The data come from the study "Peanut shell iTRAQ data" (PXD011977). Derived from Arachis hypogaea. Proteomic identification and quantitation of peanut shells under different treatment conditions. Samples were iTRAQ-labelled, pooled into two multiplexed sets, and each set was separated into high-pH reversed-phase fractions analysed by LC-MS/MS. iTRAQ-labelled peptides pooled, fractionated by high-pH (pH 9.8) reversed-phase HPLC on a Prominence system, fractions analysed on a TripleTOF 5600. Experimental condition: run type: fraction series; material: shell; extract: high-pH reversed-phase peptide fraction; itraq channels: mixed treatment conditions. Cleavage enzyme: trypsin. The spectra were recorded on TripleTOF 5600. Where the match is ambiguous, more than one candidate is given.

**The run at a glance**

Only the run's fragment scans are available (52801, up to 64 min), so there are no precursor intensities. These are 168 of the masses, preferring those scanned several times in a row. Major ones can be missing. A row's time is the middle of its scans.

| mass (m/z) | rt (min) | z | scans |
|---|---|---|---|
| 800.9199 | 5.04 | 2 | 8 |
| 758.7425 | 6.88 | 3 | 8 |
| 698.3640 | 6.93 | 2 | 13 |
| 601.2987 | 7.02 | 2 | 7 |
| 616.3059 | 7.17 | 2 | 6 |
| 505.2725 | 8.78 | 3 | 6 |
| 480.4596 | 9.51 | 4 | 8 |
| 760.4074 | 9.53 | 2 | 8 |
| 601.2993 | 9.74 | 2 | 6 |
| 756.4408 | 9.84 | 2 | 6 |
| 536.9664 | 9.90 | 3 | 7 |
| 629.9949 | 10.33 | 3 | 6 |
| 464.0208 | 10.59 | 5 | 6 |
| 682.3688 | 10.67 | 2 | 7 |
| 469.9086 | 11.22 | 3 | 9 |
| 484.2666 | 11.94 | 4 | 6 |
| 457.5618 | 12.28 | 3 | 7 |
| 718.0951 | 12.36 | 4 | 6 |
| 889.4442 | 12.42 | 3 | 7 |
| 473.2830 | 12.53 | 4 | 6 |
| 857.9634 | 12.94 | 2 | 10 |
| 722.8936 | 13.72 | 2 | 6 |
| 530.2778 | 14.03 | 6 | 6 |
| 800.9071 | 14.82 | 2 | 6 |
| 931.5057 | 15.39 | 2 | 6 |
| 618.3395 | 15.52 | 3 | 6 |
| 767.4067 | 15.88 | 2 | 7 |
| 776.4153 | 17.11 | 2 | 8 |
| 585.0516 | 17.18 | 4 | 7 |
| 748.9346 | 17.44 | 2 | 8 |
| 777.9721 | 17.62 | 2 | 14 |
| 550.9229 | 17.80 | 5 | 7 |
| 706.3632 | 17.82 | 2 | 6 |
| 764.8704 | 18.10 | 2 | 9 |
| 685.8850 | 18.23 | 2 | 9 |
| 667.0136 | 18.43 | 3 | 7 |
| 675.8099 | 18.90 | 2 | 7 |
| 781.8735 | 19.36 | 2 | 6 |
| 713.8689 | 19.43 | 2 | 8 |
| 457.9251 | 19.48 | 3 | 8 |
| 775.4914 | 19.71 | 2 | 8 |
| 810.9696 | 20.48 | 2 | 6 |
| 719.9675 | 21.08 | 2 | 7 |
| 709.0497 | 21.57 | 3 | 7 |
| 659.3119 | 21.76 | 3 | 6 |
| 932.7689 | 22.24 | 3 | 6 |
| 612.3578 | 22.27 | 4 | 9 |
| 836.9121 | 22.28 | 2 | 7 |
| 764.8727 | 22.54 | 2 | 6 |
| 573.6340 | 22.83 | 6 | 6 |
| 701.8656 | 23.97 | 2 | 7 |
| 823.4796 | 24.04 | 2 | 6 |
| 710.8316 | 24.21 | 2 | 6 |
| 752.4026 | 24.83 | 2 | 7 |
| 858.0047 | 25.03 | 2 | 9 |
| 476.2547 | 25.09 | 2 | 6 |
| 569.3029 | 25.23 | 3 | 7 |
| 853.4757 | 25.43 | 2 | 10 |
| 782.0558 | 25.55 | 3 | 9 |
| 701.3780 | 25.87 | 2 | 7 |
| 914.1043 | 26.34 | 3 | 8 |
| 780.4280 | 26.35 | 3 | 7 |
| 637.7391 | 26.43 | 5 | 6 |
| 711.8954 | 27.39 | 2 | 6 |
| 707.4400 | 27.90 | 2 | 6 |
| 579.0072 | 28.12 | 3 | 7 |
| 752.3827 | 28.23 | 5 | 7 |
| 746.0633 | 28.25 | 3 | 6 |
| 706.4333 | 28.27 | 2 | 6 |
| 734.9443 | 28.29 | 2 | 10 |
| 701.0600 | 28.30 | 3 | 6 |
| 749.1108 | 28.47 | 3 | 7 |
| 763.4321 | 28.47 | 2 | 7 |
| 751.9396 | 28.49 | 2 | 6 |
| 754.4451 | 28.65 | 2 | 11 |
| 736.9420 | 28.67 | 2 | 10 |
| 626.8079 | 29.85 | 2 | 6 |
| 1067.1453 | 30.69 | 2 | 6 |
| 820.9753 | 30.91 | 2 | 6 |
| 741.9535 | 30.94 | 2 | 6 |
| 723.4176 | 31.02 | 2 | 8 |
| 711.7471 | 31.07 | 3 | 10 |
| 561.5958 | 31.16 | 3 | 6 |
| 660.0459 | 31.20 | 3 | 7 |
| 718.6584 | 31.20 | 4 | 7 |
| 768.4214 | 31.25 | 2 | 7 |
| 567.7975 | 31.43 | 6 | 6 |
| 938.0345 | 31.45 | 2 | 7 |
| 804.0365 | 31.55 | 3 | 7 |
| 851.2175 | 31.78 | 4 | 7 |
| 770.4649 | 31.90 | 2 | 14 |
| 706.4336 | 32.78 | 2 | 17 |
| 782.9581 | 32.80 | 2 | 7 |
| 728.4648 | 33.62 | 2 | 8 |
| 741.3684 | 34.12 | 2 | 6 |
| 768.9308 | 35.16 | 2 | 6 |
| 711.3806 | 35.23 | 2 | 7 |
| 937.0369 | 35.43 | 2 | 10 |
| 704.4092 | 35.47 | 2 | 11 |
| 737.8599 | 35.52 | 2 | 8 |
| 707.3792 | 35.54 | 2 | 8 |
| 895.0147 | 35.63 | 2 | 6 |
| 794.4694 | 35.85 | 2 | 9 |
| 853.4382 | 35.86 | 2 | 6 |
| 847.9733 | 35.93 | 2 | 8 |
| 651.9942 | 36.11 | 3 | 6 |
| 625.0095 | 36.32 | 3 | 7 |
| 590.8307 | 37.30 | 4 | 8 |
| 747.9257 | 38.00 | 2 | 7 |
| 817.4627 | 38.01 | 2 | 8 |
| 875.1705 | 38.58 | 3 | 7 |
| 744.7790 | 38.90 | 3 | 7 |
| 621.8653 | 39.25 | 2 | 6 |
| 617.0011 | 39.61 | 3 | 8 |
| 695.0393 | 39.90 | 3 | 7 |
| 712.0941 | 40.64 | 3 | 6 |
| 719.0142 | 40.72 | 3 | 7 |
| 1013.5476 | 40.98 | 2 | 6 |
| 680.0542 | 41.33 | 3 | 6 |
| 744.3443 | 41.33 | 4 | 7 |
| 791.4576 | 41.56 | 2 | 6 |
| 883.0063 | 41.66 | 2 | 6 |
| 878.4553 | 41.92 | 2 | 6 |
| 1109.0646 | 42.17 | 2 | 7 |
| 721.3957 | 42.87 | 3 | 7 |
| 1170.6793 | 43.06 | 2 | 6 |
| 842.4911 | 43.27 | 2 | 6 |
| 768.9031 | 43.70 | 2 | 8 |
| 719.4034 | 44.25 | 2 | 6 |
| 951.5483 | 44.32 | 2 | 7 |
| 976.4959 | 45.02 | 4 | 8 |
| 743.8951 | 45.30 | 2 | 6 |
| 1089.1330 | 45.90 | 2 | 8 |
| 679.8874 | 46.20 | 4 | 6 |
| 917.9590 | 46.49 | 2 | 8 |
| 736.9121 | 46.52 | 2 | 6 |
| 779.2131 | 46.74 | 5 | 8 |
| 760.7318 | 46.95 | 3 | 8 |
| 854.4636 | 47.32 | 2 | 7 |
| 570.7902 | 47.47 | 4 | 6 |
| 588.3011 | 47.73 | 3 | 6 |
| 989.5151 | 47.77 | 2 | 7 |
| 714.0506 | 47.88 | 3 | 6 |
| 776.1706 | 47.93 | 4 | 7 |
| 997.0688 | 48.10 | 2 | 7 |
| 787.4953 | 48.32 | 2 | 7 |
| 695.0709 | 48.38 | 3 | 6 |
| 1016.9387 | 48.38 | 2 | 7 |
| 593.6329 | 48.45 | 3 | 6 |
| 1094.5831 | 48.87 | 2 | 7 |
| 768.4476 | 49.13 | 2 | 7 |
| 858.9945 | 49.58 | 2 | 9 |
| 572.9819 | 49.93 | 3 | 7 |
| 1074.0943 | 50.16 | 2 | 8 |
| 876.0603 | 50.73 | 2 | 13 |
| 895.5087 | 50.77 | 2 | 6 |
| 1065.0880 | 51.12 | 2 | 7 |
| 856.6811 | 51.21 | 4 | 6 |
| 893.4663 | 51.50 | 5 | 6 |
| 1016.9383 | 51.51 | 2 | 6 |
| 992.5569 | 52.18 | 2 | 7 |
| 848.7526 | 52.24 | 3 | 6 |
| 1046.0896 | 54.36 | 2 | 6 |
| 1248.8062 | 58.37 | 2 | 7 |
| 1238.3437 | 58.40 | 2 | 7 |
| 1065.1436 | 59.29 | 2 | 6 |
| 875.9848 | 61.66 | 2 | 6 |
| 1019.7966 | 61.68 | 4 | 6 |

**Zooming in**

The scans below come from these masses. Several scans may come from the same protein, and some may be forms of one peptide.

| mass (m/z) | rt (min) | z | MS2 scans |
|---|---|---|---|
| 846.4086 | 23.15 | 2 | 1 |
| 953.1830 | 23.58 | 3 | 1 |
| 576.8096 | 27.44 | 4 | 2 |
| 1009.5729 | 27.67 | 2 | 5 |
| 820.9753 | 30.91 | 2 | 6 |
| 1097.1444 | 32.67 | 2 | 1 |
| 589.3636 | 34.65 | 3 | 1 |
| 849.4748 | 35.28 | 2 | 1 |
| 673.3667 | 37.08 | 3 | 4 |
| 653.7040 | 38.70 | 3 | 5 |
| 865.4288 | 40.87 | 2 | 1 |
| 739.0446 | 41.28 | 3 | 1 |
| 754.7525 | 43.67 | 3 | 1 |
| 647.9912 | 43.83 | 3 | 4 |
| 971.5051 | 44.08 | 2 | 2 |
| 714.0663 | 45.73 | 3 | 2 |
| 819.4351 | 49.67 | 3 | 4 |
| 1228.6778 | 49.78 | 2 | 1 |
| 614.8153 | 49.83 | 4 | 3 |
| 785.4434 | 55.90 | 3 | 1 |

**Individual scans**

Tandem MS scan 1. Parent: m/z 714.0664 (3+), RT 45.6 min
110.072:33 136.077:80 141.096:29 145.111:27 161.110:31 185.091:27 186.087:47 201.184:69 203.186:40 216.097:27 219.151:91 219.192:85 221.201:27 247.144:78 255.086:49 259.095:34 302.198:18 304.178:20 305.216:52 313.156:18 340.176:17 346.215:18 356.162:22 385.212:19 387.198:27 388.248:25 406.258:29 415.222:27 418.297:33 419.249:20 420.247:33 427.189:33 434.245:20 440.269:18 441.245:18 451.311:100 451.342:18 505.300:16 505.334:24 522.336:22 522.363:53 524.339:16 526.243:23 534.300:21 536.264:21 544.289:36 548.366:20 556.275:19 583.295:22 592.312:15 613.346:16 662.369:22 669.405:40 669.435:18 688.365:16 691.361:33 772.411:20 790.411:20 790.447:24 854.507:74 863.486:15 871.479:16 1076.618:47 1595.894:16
Assignment: VFVSAASGAVGQLVGQFAK[+304.2054] [0.90]
Protein: 2-alkenal reductase (NADP(+)-dependent) (Ahy_A02g009978, A0A445EIT0)
What each peak is:
- 216.10: ASG internal
- 219.15: a2
- 247.14: b2
- 305.22: whole tag
- 346.22: b3
- 419.25: y5-NH3²⁺
- 451.31: y1
- 505.33: y2-NH3
- 522.36: y2
- 669.44: y3
- 772.41: b9-H2O
- 790.41: b9
- 854.51: y5
- 871.48: b10-H2O

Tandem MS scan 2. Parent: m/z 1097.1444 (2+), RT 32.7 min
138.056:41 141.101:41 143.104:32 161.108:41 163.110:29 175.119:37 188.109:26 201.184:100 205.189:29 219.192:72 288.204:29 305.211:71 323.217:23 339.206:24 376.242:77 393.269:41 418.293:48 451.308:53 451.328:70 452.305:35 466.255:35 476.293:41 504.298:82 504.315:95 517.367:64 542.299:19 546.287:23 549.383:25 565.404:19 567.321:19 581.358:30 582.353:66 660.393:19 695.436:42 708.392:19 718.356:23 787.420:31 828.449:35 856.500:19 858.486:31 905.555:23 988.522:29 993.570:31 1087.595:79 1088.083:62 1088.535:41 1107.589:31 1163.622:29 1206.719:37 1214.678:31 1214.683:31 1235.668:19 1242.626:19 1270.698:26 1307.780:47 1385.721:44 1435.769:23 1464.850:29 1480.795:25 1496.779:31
Assignment: [+304.2054]-AQPEGVTNLGNLIMK[+304.2054] [0.99]
Protein: 2-alkenal reductase (NADP(+)-dependent) (Ahy_A02g009978, A0A445EIT0)
What each peak is:
- 305.21: whole tag
- 376.24: b1
- 451.31: y1
- 504.32: b2
- 582.35: y2
- 695.44: y3
- 787.42: b5
- 905.56: y5-NH3
- 1206.72: y8
- 1214.68: b9
- 1307.78: y9
- 1385.72: b11
- 1480.80: b12-H2O

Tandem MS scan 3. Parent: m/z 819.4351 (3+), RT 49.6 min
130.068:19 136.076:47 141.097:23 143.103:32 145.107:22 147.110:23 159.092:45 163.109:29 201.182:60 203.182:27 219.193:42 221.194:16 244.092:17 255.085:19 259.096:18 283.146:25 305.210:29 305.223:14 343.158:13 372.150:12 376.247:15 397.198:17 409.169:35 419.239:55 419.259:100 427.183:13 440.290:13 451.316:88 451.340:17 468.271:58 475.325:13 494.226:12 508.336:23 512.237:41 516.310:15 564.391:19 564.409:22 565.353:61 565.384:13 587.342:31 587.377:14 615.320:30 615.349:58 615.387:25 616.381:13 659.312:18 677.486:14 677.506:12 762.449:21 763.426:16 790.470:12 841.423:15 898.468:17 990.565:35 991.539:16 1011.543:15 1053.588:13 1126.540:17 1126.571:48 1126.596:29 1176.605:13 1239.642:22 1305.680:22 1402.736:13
Assignment: [+304.2054]-YFPEGIDIYFENVGGK[+304.2054] [0.99]
Protein: 2-alkenal reductase (NADP(+)-dependent) (Ahy_A02g009978, A0A445EIT0)
What each peak is:
- 136.08: imm(Y)
- 305.21: whole tag
- 343.16: ENV internal
- 451.32: y1
- 468.27: b1
- 508.34: y2
- 512.24: PEGID internal
- 565.35: y3
- 587.34: a2
- 615.35: b2
- 898.47: b5
- 1011.54: b6
- 1126.57: b7
- 1239.64: b8
- 1402.74: b9

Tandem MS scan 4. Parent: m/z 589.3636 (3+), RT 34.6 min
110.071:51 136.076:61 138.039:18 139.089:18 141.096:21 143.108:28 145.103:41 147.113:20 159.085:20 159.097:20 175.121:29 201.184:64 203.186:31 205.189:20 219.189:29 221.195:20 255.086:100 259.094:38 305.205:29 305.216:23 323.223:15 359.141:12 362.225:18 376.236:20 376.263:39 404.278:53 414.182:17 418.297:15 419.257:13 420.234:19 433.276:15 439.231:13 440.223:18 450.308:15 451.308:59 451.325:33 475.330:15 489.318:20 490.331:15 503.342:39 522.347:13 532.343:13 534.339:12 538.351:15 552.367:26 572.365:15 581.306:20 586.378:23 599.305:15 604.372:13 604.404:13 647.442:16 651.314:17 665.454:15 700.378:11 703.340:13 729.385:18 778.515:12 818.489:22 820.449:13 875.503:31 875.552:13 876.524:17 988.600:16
Assignment: [+304.2054]-VVTVDGILLTK[+304.2054] [0.99]
Protein: Structural maintenance of chromosomes protein (Ahy_B02g058606, A0A445AEY8)
What each peak is:
- 305.22: whole tag
- 404.28: b1
- 451.33: y1
- 503.34: b2
- 532.34: y7²⁺
- 552.37: y2
- 586.38: b3-H2O
- 604.40: b3
- 647.44: y3-H2O
- 665.45: y3
- 818.49: b5
- 875.50: b6
- 988.60: b7

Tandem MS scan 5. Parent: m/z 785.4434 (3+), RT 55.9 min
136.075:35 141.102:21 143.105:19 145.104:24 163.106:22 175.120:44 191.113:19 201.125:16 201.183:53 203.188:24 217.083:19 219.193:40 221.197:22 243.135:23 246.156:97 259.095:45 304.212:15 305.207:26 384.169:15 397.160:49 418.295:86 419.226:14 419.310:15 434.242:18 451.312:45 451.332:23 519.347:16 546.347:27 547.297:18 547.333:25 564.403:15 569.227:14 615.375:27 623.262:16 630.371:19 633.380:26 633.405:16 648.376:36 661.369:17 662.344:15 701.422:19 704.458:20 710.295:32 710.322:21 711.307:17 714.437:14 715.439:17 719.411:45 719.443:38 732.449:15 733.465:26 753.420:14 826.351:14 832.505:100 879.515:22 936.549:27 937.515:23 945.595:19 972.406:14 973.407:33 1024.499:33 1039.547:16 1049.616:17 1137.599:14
Assignment: [+304.2054]-ELTALLEQISGSDELK[+304.2054] [0.99]
Protein: Structural maintenance of chromosomes protein (Ahy_B02g058606, A0A445AEY8)
What each peak is:
- 305.21: whole tag
- 434.24: b1
- 451.31: y1
- 519.35: a2
- 547.33: b2
- 564.40: y2
- 630.37: b3-H2O
- 648.38: b3
- 701.42: b4-H2O
- 719.41: b4
- 832.51: b5
- 945.60: b6
- 1039.55: y7
Likely co-fragmented peptide: [+304.2054]-LQSVFGLNSEFDSFDDAR (3+), giving b2 546.35, b3 633.38, b4 732.45, b5 879.52, b7 1049.62

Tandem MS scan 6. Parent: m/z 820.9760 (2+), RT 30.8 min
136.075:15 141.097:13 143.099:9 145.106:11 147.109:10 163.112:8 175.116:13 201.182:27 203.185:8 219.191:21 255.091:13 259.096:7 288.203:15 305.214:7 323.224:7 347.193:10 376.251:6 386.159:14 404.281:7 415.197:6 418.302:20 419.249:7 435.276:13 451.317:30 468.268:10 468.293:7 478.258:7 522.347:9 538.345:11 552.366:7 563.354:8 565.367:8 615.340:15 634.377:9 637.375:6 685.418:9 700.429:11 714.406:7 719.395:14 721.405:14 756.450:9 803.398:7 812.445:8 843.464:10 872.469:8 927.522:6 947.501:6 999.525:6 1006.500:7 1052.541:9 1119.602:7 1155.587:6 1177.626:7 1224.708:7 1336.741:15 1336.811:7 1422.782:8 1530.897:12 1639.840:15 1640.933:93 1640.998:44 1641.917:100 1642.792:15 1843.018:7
Assignment: [+304.2054]-YFVEYIAK[+304.2054] [0.90]
Protein: J domain-containing protein (Ahy_A03g013632, A0A445DVT5)
What each peak is:
- 136.08: imm(Y)
- 451.32: y1
- 468.27: b1
- 522.35: y2
- 615.34: b2
- 714.41: b3
- 812.45: precursor-NH3²⁺
- 843.46: b4
- 927.52: y5
- 1006.50: b5
- 1119.60: b6
- 1640.93: precursor

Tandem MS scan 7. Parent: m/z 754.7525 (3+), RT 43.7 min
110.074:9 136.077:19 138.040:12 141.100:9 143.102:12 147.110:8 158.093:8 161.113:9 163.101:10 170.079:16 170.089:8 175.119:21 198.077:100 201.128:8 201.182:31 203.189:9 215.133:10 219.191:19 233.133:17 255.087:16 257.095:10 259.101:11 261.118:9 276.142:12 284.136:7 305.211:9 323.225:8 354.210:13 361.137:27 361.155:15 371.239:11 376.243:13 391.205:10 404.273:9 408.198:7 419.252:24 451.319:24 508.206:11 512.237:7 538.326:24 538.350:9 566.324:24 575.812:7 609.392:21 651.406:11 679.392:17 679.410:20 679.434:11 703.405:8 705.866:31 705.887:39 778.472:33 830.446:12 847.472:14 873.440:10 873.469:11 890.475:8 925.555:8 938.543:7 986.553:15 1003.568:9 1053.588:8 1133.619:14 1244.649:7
Assignment: [+304.2054]-NFLVFQGDVESIASK[+304.2054] [0.99]
Protein: Structural maintenance of chromosomes protein (Ahy_B02g058606, A0A445AEY8)
What each peak is:
- 305.21: whole tag
- 419.25: b1
- 451.32: y1
- 538.33: a2
- 538.35: y2
- 566.32: b2
- 609.39: y3
- 651.41: a3
- 679.41: b3
- 778.47: b4
- 925.56: b5
- 938.54: y6
- 1053.59: b6

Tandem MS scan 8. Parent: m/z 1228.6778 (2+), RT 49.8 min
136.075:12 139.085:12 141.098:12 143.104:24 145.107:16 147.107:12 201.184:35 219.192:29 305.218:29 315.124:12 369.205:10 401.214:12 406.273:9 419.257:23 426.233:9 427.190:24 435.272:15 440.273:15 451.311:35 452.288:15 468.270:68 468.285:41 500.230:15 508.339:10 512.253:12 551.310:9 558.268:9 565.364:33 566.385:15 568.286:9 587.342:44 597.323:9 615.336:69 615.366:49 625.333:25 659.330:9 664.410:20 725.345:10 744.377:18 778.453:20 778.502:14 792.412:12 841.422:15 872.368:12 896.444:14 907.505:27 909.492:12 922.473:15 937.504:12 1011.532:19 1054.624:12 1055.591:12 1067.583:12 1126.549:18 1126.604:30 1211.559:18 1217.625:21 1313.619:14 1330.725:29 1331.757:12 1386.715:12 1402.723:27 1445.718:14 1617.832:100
The same neutral mass as scan 3, at another charge and at about the same time. The peaks in common include that scan's b1, b2, b6, b7, b9, y1, y2 and y3.
Assignment: [+304.2054]-YFPEGIDIYFENVGGK[+304.2054] [0.99]
Protein: 2-alkenal reductase (NADP(+)-dependent) (Ahy_A02g009978, A0A445EIT0)
What each peak is:
- 136.08: imm(Y)
- 440.27: a1
- 451.31: y1
- 468.27: b1
- 508.34: y2
- 565.36: y3
- 587.34: a2
- 597.32: b2-H2O
- 615.34: b2
- 664.41: y4
- 778.45: y5
- 841.42: b4
- 907.51: y6
- 1011.53: b6
- 1126.55: b7
- 1217.63: y8
- 1330.73: y9
- 1402.72: b9
- 1445.72: y10

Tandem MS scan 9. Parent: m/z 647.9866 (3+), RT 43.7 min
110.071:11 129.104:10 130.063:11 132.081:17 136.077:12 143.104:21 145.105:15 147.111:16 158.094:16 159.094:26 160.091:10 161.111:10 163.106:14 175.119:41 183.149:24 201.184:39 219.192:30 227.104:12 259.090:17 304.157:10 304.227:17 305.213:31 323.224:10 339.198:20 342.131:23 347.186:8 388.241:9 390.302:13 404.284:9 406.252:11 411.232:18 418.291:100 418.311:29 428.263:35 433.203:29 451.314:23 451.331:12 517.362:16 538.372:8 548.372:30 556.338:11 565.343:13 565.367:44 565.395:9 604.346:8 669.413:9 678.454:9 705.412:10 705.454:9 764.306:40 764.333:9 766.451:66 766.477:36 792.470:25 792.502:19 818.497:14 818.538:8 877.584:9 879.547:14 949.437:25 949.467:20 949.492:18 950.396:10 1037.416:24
Assignment: [+304.2054]-LFIGGISWDTDEER [0.99]
Protein: RRM domain-containing protein (Ahy_A01g004637, A0A445EWP2)
What each peak is:
- 158.09: y1-NH3
- 159.09: imm(W)
- 175.12: y1
- 304.16: y2
- 305.21: whole tag
- 390.30: a1
- 418.29: b1
- 433.20: y3
- 565.37: b2
- 678.45: b3
- 764.31: y6
- 792.50: b5
- 950.40: y7
- 1037.42: y8

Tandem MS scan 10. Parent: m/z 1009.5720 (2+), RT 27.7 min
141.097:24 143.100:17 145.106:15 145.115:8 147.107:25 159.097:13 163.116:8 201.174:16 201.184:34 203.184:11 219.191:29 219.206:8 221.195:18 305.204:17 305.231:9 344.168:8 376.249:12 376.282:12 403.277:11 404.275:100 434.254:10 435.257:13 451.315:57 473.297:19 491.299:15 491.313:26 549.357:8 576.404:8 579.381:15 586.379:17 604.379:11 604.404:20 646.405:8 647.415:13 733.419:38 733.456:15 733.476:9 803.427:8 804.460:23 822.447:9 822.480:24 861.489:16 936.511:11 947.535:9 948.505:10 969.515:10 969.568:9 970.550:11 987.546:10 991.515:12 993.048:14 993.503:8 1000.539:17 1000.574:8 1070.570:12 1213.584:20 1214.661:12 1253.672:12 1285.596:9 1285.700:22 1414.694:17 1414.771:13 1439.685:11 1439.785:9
Assignment: [+304.2054]-VSIEAGSTFGWQK[+304.2054] [0.99]
Protein: transketolase (Ahy_B09g099515, A0A444XUY6)
What each peak is:
- 376.28: a1
- 404.28: b1
- 451.32: y1
- 473.30: b2-H2O
- 491.31: b2
- 576.40: a3
- 579.38: y2
- 586.38: b3-H2O
- 604.40: b3
- 822.48: y4
- 861.49: b6
- 1000.57: precursor-H2O²⁺
- 1214.66: y8
- 1253.67: b10
- 1285.70: y9

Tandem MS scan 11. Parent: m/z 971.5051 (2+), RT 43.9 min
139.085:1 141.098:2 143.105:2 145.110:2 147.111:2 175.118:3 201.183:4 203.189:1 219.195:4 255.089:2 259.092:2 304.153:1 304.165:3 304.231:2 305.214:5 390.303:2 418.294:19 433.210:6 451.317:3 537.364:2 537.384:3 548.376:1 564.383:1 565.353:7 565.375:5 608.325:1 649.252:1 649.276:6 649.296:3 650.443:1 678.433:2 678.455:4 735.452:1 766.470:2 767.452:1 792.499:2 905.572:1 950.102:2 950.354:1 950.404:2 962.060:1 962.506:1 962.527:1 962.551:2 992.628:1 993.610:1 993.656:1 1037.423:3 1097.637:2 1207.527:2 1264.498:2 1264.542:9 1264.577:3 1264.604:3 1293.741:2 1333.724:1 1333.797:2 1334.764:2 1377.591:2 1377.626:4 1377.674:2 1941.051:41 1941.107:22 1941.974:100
Same neutral mass as scan 9, at another charge and at about the same time. The peaks in common include that scan's b1, b2, b3, b5, y1, y2, y3 and y8.
Assignment: [+304.2054]-LFIGGISWDTDEER [0.99]
Protein: RRM domain-containing protein (Ahy_A01g004637, A0A445EWP2)
What each peak is:
- 175.12: y1
- 304.17: y2
- 305.21: whole tag
- 390.30: a1
- 418.29: b1
- 433.21: y3
- 537.36: a2
- 565.38: b2
- 649.28: y5
- 650.44: a3
- 678.46: b3
- 792.50: b5
- 905.57: b6
- 962.51: precursor-H2O²⁺
- 1037.42: y8
- 1207.53: y10
- 1264.54: y11
- 1377.63: y12

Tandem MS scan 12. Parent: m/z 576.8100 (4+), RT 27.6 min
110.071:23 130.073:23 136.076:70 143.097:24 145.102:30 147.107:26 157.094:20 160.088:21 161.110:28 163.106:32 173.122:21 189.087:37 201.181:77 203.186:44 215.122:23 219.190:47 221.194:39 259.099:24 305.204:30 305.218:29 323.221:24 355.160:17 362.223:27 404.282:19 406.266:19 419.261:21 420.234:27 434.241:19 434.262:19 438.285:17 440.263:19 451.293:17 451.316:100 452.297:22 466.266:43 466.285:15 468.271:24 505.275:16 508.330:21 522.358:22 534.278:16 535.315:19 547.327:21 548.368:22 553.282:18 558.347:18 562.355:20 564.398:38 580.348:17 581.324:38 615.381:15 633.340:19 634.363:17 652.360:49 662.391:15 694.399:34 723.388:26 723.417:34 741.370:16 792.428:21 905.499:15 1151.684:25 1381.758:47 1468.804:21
Assignment: [+304.2054]-EFAALSPSLQSDFK[+304.2054]R [0.90]
Protein: J domain-containing protein (Ahy_A03g013632, A0A445DVT5)
What each peak is:
- 406.27: a1
- 434.26: b1
- 581.32: b2
- 634.36: y8-NH3²⁺
- 652.36: b3
- 723.39: b4
- 905.50: b6-H2O
- 1381.76: y9
- 1468.80: y10

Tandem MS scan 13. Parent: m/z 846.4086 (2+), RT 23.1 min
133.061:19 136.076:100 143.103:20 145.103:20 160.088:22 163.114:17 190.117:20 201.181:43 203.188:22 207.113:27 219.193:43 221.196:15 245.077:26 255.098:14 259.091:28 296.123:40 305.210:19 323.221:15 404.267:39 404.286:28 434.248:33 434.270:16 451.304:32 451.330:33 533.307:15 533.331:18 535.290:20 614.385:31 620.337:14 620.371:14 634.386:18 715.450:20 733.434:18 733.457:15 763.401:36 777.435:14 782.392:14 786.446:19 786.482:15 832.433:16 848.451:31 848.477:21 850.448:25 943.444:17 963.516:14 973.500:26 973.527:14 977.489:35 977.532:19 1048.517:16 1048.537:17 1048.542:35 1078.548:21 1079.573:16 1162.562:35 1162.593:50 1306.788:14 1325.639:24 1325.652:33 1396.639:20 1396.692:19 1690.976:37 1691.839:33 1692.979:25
Assignment: [+304.2054]-VESIDEANYAYN [0.99]
Protein: Bet v I/Major latex protein domain-containing protein (Ahy_B01g055598, A0A445AWT1)
What each peak is:
- 133.06: y1
- 136.08: imm(Y)
- 296.12: y2
- 404.29: b1
- 533.33: b2
- 733.43: b4
- 848.48: b5
- 1048.54: b7
- 1162.59: b8
- 1325.65: b9
- 1396.69: b10

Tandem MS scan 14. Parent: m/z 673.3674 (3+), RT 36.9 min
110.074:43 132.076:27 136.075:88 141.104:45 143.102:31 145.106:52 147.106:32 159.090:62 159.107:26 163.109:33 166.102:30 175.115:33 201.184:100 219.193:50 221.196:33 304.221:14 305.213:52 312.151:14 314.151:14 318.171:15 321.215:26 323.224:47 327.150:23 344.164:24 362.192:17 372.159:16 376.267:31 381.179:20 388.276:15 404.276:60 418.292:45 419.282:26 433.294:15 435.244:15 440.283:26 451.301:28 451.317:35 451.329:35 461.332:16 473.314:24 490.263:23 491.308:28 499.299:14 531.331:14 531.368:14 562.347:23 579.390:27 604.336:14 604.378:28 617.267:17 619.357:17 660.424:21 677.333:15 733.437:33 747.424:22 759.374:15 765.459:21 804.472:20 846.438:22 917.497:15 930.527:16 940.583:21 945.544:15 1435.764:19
Same neutral mass as scan 10, at another charge, but 9 min later. The peaks in common include scan 10's b1, b2 and y1.
Assignment: [+304.2054]-VSIEAGSTFGWQK[+304.2054] [0.99]
Protein: transketolase (Ahy_B09g099515, A0A444XUY6)
What each peak is:
- 159.09: imm(W)
- 305.21: whole tag
- 404.28: b1
- 451.32: y1
- 491.31: b2
- 562.35: y2-NH3
- 733.44: b4
- 765.46: y3
- 804.47: b5
- 930.53: b7-H2O

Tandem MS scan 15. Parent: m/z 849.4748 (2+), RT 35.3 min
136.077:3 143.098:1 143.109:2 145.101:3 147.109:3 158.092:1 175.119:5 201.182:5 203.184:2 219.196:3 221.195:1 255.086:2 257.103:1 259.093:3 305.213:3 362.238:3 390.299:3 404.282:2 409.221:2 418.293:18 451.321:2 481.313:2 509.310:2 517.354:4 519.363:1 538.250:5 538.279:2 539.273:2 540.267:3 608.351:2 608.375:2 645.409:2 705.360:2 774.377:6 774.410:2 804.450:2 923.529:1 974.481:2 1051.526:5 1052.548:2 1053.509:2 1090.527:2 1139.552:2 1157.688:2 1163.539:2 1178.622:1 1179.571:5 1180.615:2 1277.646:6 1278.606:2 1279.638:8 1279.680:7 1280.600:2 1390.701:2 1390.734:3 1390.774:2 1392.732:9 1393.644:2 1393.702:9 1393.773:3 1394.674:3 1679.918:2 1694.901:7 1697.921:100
Assignment: no reliable match

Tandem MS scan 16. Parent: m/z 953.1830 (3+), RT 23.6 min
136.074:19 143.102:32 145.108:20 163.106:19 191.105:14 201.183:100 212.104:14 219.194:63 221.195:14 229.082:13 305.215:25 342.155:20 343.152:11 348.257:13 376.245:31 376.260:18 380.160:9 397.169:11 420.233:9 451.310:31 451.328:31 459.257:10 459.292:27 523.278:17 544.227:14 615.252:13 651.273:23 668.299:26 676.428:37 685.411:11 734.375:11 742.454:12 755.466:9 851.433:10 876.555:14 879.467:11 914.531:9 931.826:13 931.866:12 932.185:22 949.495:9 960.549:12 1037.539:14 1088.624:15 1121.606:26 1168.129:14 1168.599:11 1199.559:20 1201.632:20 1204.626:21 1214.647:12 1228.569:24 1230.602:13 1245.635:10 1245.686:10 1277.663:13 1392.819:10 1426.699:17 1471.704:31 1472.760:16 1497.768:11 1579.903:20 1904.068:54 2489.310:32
Assignment: [+304.2054]-AM[+15.9949]PNILMLRPADGNETAGAYK[+304.2054] [0.99]
Protein: transketolase (Ahy_B09g099515, A0A444XUY6)
What each peak is:
- 136.07: imm(Y)
- 305.22: whole tag
- 348.26: a1
- 376.25: b1
- 451.31: y1
- 523.28: b2
- 685.41: y3
- 734.38: b4
- 742.45: y4
- 914.53: y6
- 949.50: y15²⁺
- 960.55: b6
- 1168.13: y19²⁺
- 1214.65: y9
- 1497.77: y12
- 1579.90: b12-CH4SO

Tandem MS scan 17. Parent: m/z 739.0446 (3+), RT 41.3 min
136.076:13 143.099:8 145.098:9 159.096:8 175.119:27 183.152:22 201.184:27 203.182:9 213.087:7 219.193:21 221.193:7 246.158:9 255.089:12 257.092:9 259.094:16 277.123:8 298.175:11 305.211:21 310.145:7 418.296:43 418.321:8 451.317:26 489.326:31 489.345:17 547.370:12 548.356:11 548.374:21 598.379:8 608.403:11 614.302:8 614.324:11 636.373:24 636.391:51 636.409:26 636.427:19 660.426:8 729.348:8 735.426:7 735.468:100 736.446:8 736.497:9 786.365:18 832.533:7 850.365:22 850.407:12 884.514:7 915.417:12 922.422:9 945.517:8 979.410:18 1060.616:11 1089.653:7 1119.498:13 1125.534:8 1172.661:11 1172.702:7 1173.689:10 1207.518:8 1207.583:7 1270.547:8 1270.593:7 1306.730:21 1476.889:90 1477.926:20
Assignment: [+304.2054]-IAFVPISGFEGDNM[+15.9949]IER [0.99]
Protein: Elongation factor 1-alpha (Ahy_A09g041498, A0A445BD10)
What each peak is:
- 175.12: y1
- 298.18: PIS internal
- 305.21: whole tag
- 418.30: b1
- 489.33: b2
- 608.40: a3
- 614.32: y5-CH4SO
- 636.41: b3
- 729.35: y6-CH4SO
- 735.47: b4
- 832.53: b5
- 850.37: y7
- 915.42: y8-CH4SO
- 979.41: y8
- 1089.65: b8
- 1119.50: y10-CH4SO
- 1270.55: y11

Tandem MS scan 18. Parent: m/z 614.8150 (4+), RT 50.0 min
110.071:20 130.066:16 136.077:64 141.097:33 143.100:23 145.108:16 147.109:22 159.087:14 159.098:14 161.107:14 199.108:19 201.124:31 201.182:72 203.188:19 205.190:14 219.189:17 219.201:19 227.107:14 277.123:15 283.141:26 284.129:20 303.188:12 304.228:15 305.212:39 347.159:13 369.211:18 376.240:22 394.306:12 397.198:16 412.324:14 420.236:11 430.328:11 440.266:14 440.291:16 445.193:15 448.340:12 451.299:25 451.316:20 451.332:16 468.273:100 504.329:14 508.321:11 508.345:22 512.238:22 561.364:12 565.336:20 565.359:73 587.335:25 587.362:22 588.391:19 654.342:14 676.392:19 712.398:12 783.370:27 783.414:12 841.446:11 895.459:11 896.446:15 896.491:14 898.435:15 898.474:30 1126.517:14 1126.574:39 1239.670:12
Same neutral mass as scan 3, in a different charge state and at about the same time. The peaks in common include scan 3's b1, b5, b7, b8, y1, y2 and y3.
Assignment: [+304.2054]-YFPEGIDIYFENVGGK[+304.2054] [0.98]
Protein: 2-alkenal reductase (NADP(+)-dependent) (Ahy_A02g009978, A0A445EIT0)
What each peak is:
- 136.08: imm(Y)
- 305.21: whole tag
- 451.32: y1
- 468.27: b1
- 508.35: y2
- 512.24: PEGID internal
- 565.36: y3
- 712.40: b3
- 841.45: b4
- 898.47: b5
- 1126.57: b7
- 1239.67: b8

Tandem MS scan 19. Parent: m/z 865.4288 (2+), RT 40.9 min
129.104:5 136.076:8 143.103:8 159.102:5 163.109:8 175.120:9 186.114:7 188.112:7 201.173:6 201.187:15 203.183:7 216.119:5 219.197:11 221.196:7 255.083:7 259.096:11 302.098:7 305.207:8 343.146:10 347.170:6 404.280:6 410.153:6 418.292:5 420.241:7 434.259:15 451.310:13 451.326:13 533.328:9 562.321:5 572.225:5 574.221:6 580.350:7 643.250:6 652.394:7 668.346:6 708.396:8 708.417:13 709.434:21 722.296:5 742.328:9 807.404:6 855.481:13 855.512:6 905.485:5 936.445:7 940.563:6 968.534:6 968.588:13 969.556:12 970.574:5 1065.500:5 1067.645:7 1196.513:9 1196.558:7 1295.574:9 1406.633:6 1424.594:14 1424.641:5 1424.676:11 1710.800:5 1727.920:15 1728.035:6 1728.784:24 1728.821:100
Assignment: [+304.2054]-EVMEELENFER isolated at M+1 [0.85] or another sequence or form [0.15]
Protein: Structural maintenance of chromosomes protein (Ahy_B02g058606, A0A445AEY8)
What each peak is:
- 175.12: y1
- 434.26: b1
- 533.33: b2
- 807.40: y6
- 936.45: y7
- 1065.50: y8
- 1196.51: y9
- 1295.57: y10

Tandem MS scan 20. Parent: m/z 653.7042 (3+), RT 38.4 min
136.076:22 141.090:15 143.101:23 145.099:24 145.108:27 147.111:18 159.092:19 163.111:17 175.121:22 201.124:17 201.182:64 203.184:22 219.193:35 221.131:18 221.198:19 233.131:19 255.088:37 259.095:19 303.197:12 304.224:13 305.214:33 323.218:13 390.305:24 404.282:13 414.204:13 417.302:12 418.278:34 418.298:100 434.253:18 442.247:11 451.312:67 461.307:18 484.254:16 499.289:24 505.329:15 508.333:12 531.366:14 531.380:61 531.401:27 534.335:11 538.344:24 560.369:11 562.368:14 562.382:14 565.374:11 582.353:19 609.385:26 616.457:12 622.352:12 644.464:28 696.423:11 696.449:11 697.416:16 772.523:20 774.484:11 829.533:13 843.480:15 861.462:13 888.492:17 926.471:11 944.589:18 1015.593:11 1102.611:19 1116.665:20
Assignment: [+304.2054]-LSVLRENFGTSK[+304.2054] [0.75] or another sequence or form [0.25]
Protein: DNA 3'-5' helicase (DS421_19g652270, A0A6B9V829), if the peptide is right
What each peak is:
- 305.21: whole tag
- 390.31: a1
- 418.30: b1
- 451.31: y1
- 505.33: b2
- 538.34: y2
- 696.42: y4
- 843.48: y5
- 1116.67: b7

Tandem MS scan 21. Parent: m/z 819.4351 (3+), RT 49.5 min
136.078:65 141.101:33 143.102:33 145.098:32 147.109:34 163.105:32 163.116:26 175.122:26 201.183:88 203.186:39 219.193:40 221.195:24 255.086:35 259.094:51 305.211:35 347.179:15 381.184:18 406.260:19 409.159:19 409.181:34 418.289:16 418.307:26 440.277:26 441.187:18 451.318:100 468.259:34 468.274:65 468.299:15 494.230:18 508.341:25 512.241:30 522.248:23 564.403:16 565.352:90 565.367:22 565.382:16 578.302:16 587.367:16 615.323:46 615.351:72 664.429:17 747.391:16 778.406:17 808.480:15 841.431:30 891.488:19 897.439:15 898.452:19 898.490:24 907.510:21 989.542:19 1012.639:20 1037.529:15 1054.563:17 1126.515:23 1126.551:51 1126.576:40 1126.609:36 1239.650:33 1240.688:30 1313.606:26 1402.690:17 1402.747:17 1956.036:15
The same precursor as scan 3 and at about the same time. The peaks in common include that scan's b2, b5, b7, b8, b9, y1, y2 and y3.
Assignment: [+304.2054]-YFPEGIDIYFENVGGK[+304.2054] [0.99]
Protein: 2-alkenal reductase (NADP(+)-dependent) (Ahy_A02g009978, A0A445EIT0)
What each peak is:
- 136.08: imm(Y)
- 305.21: whole tag
- 440.28: a1
- 451.32: y1
- 468.27: b1
- 508.34: y2
- 565.37: y3
- 615.35: b2
- 664.43: y4
- 841.43: b4
- 898.45: b5
- 907.51: y6
- 1054.56: y7
- 1126.58: b7
- 1239.65: b8
- 1402.75: b9

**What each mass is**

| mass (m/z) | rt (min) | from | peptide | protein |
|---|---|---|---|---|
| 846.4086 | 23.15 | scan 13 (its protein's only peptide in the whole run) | [+304.2054]-VESIDEANYAYN | Bet v I/Major latex protein domain-containing protein (A0A445AWT1) (rests on one peptide) |
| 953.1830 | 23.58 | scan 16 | [+304.2054]-AM[+15.9949]PNILMLRPADGNETAGAYK[+304.2054] | transketolase (A0A444XUY6) |
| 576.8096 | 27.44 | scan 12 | [+304.2054]-EFAALSPSLQSDFK[+304.2054]R | J domain-containing protein (A0A445DVT5) |
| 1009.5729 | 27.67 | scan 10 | [+304.2054]-VSIEAGSTFGWQK[+304.2054] | transketolase (A0A444XUY6) |
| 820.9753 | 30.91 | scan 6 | [+304.2054]-YFVEYIAK[+304.2054] | J domain-containing protein (A0A445DVT5) |
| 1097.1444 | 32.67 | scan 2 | [+304.2054]-AQPEGVTNLGNLIMK[+304.2054] | 2-alkenal reductase (NADP(+)-dependent) (A0A445EIT0) |
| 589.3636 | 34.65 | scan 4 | [+304.2054]-VVTVDGILLTK[+304.2054] | Structural maintenance of chromosomes protein (A0A445AEY8) |
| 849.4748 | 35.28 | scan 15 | unknown | - |
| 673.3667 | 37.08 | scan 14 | [+304.2054]-VSIEAGSTFGWQK[+304.2054] | transketolase (A0A444XUY6) |
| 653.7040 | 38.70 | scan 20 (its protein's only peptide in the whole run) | [+304.2054]-LSVLRENFGTSK[+304.2054] (uncertain) | DNA 3'-5' helicase (A0A6B9V829), if the peptide is right (rests on one peptide) |
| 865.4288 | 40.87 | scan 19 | [+304.2054]-EVMEELENFER isolated at M+1 | Structural maintenance of chromosomes protein (A0A445AEY8) |
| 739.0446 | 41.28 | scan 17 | [+304.2054]-IAFVPISGFEGDNM[+15.9949]IER | Elongation factor 1-alpha (A0A445BD10) |
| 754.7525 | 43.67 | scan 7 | [+304.2054]-NFLVFQGDVESIASK[+304.2054] | Structural maintenance of chromosomes protein (A0A445AEY8) |
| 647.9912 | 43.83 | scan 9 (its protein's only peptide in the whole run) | [+304.2054]-LFIGGISWDTDEER | RRM domain-containing protein (A0A445EWP2) (rests on one peptide) |
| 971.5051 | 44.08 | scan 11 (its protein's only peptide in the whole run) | [+304.2054]-LFIGGISWDTDEER | RRM domain-containing protein (A0A445EWP2) (rests on one peptide) |
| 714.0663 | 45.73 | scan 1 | VFVSAASGAVGQLVGQFAK[+304.2054] | 2-alkenal reductase (NADP(+)-dependent) (A0A445EIT0) |
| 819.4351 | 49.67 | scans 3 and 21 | [+304.2054]-YFPEGIDIYFENVGGK[+304.2054] | 2-alkenal reductase (NADP(+)-dependent) (A0A445EIT0) |
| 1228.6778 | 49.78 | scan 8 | [+304.2054]-YFPEGIDIYFENVGGK[+304.2054] | 2-alkenal reductase (NADP(+)-dependent) (A0A445EIT0) |
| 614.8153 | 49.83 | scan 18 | [+304.2054]-YFPEGIDIYFENVGGK[+304.2054] | 2-alkenal reductase (NADP(+)-dependent) (A0A445EIT0) |
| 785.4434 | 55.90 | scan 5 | [+304.2054]-ELTALLEQISGSDELK[+304.2054] | Structural maintenance of chromosomes protein (A0A445AEY8) |

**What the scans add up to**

- Scans 1, 2, 3, 8, 18 and 21: 3 peptides of 2-alkenal reductase (NADP(+)-dependent) (Ahy_A02g009978, A0A445EIT0). These scans cover residues 157-175, 219-234 and 261-275 of its 343 residues.
- Scans 4, 5, 7 and 19: 4 peptides of Structural maintenance of chromosomes protein (Ahy_B02g058606, A0A445AEY8). These scans cover residues 149-163, 167-182, 268-278 and 656-666 of its 1231 residues.
- Scans 6 and 12: 2 peptides of J domain-containing protein (Ahy_A03g013632, A0A445DVT5). These scans cover residues 139-146 and 314-328 of its 707 residues.
- Scans 10, 14 and 16: 2 peptides of transketolase (Ahy_B09g099515, A0A444XUY6). These scans cover residues 582-602 and 707-719 of its 761 residues.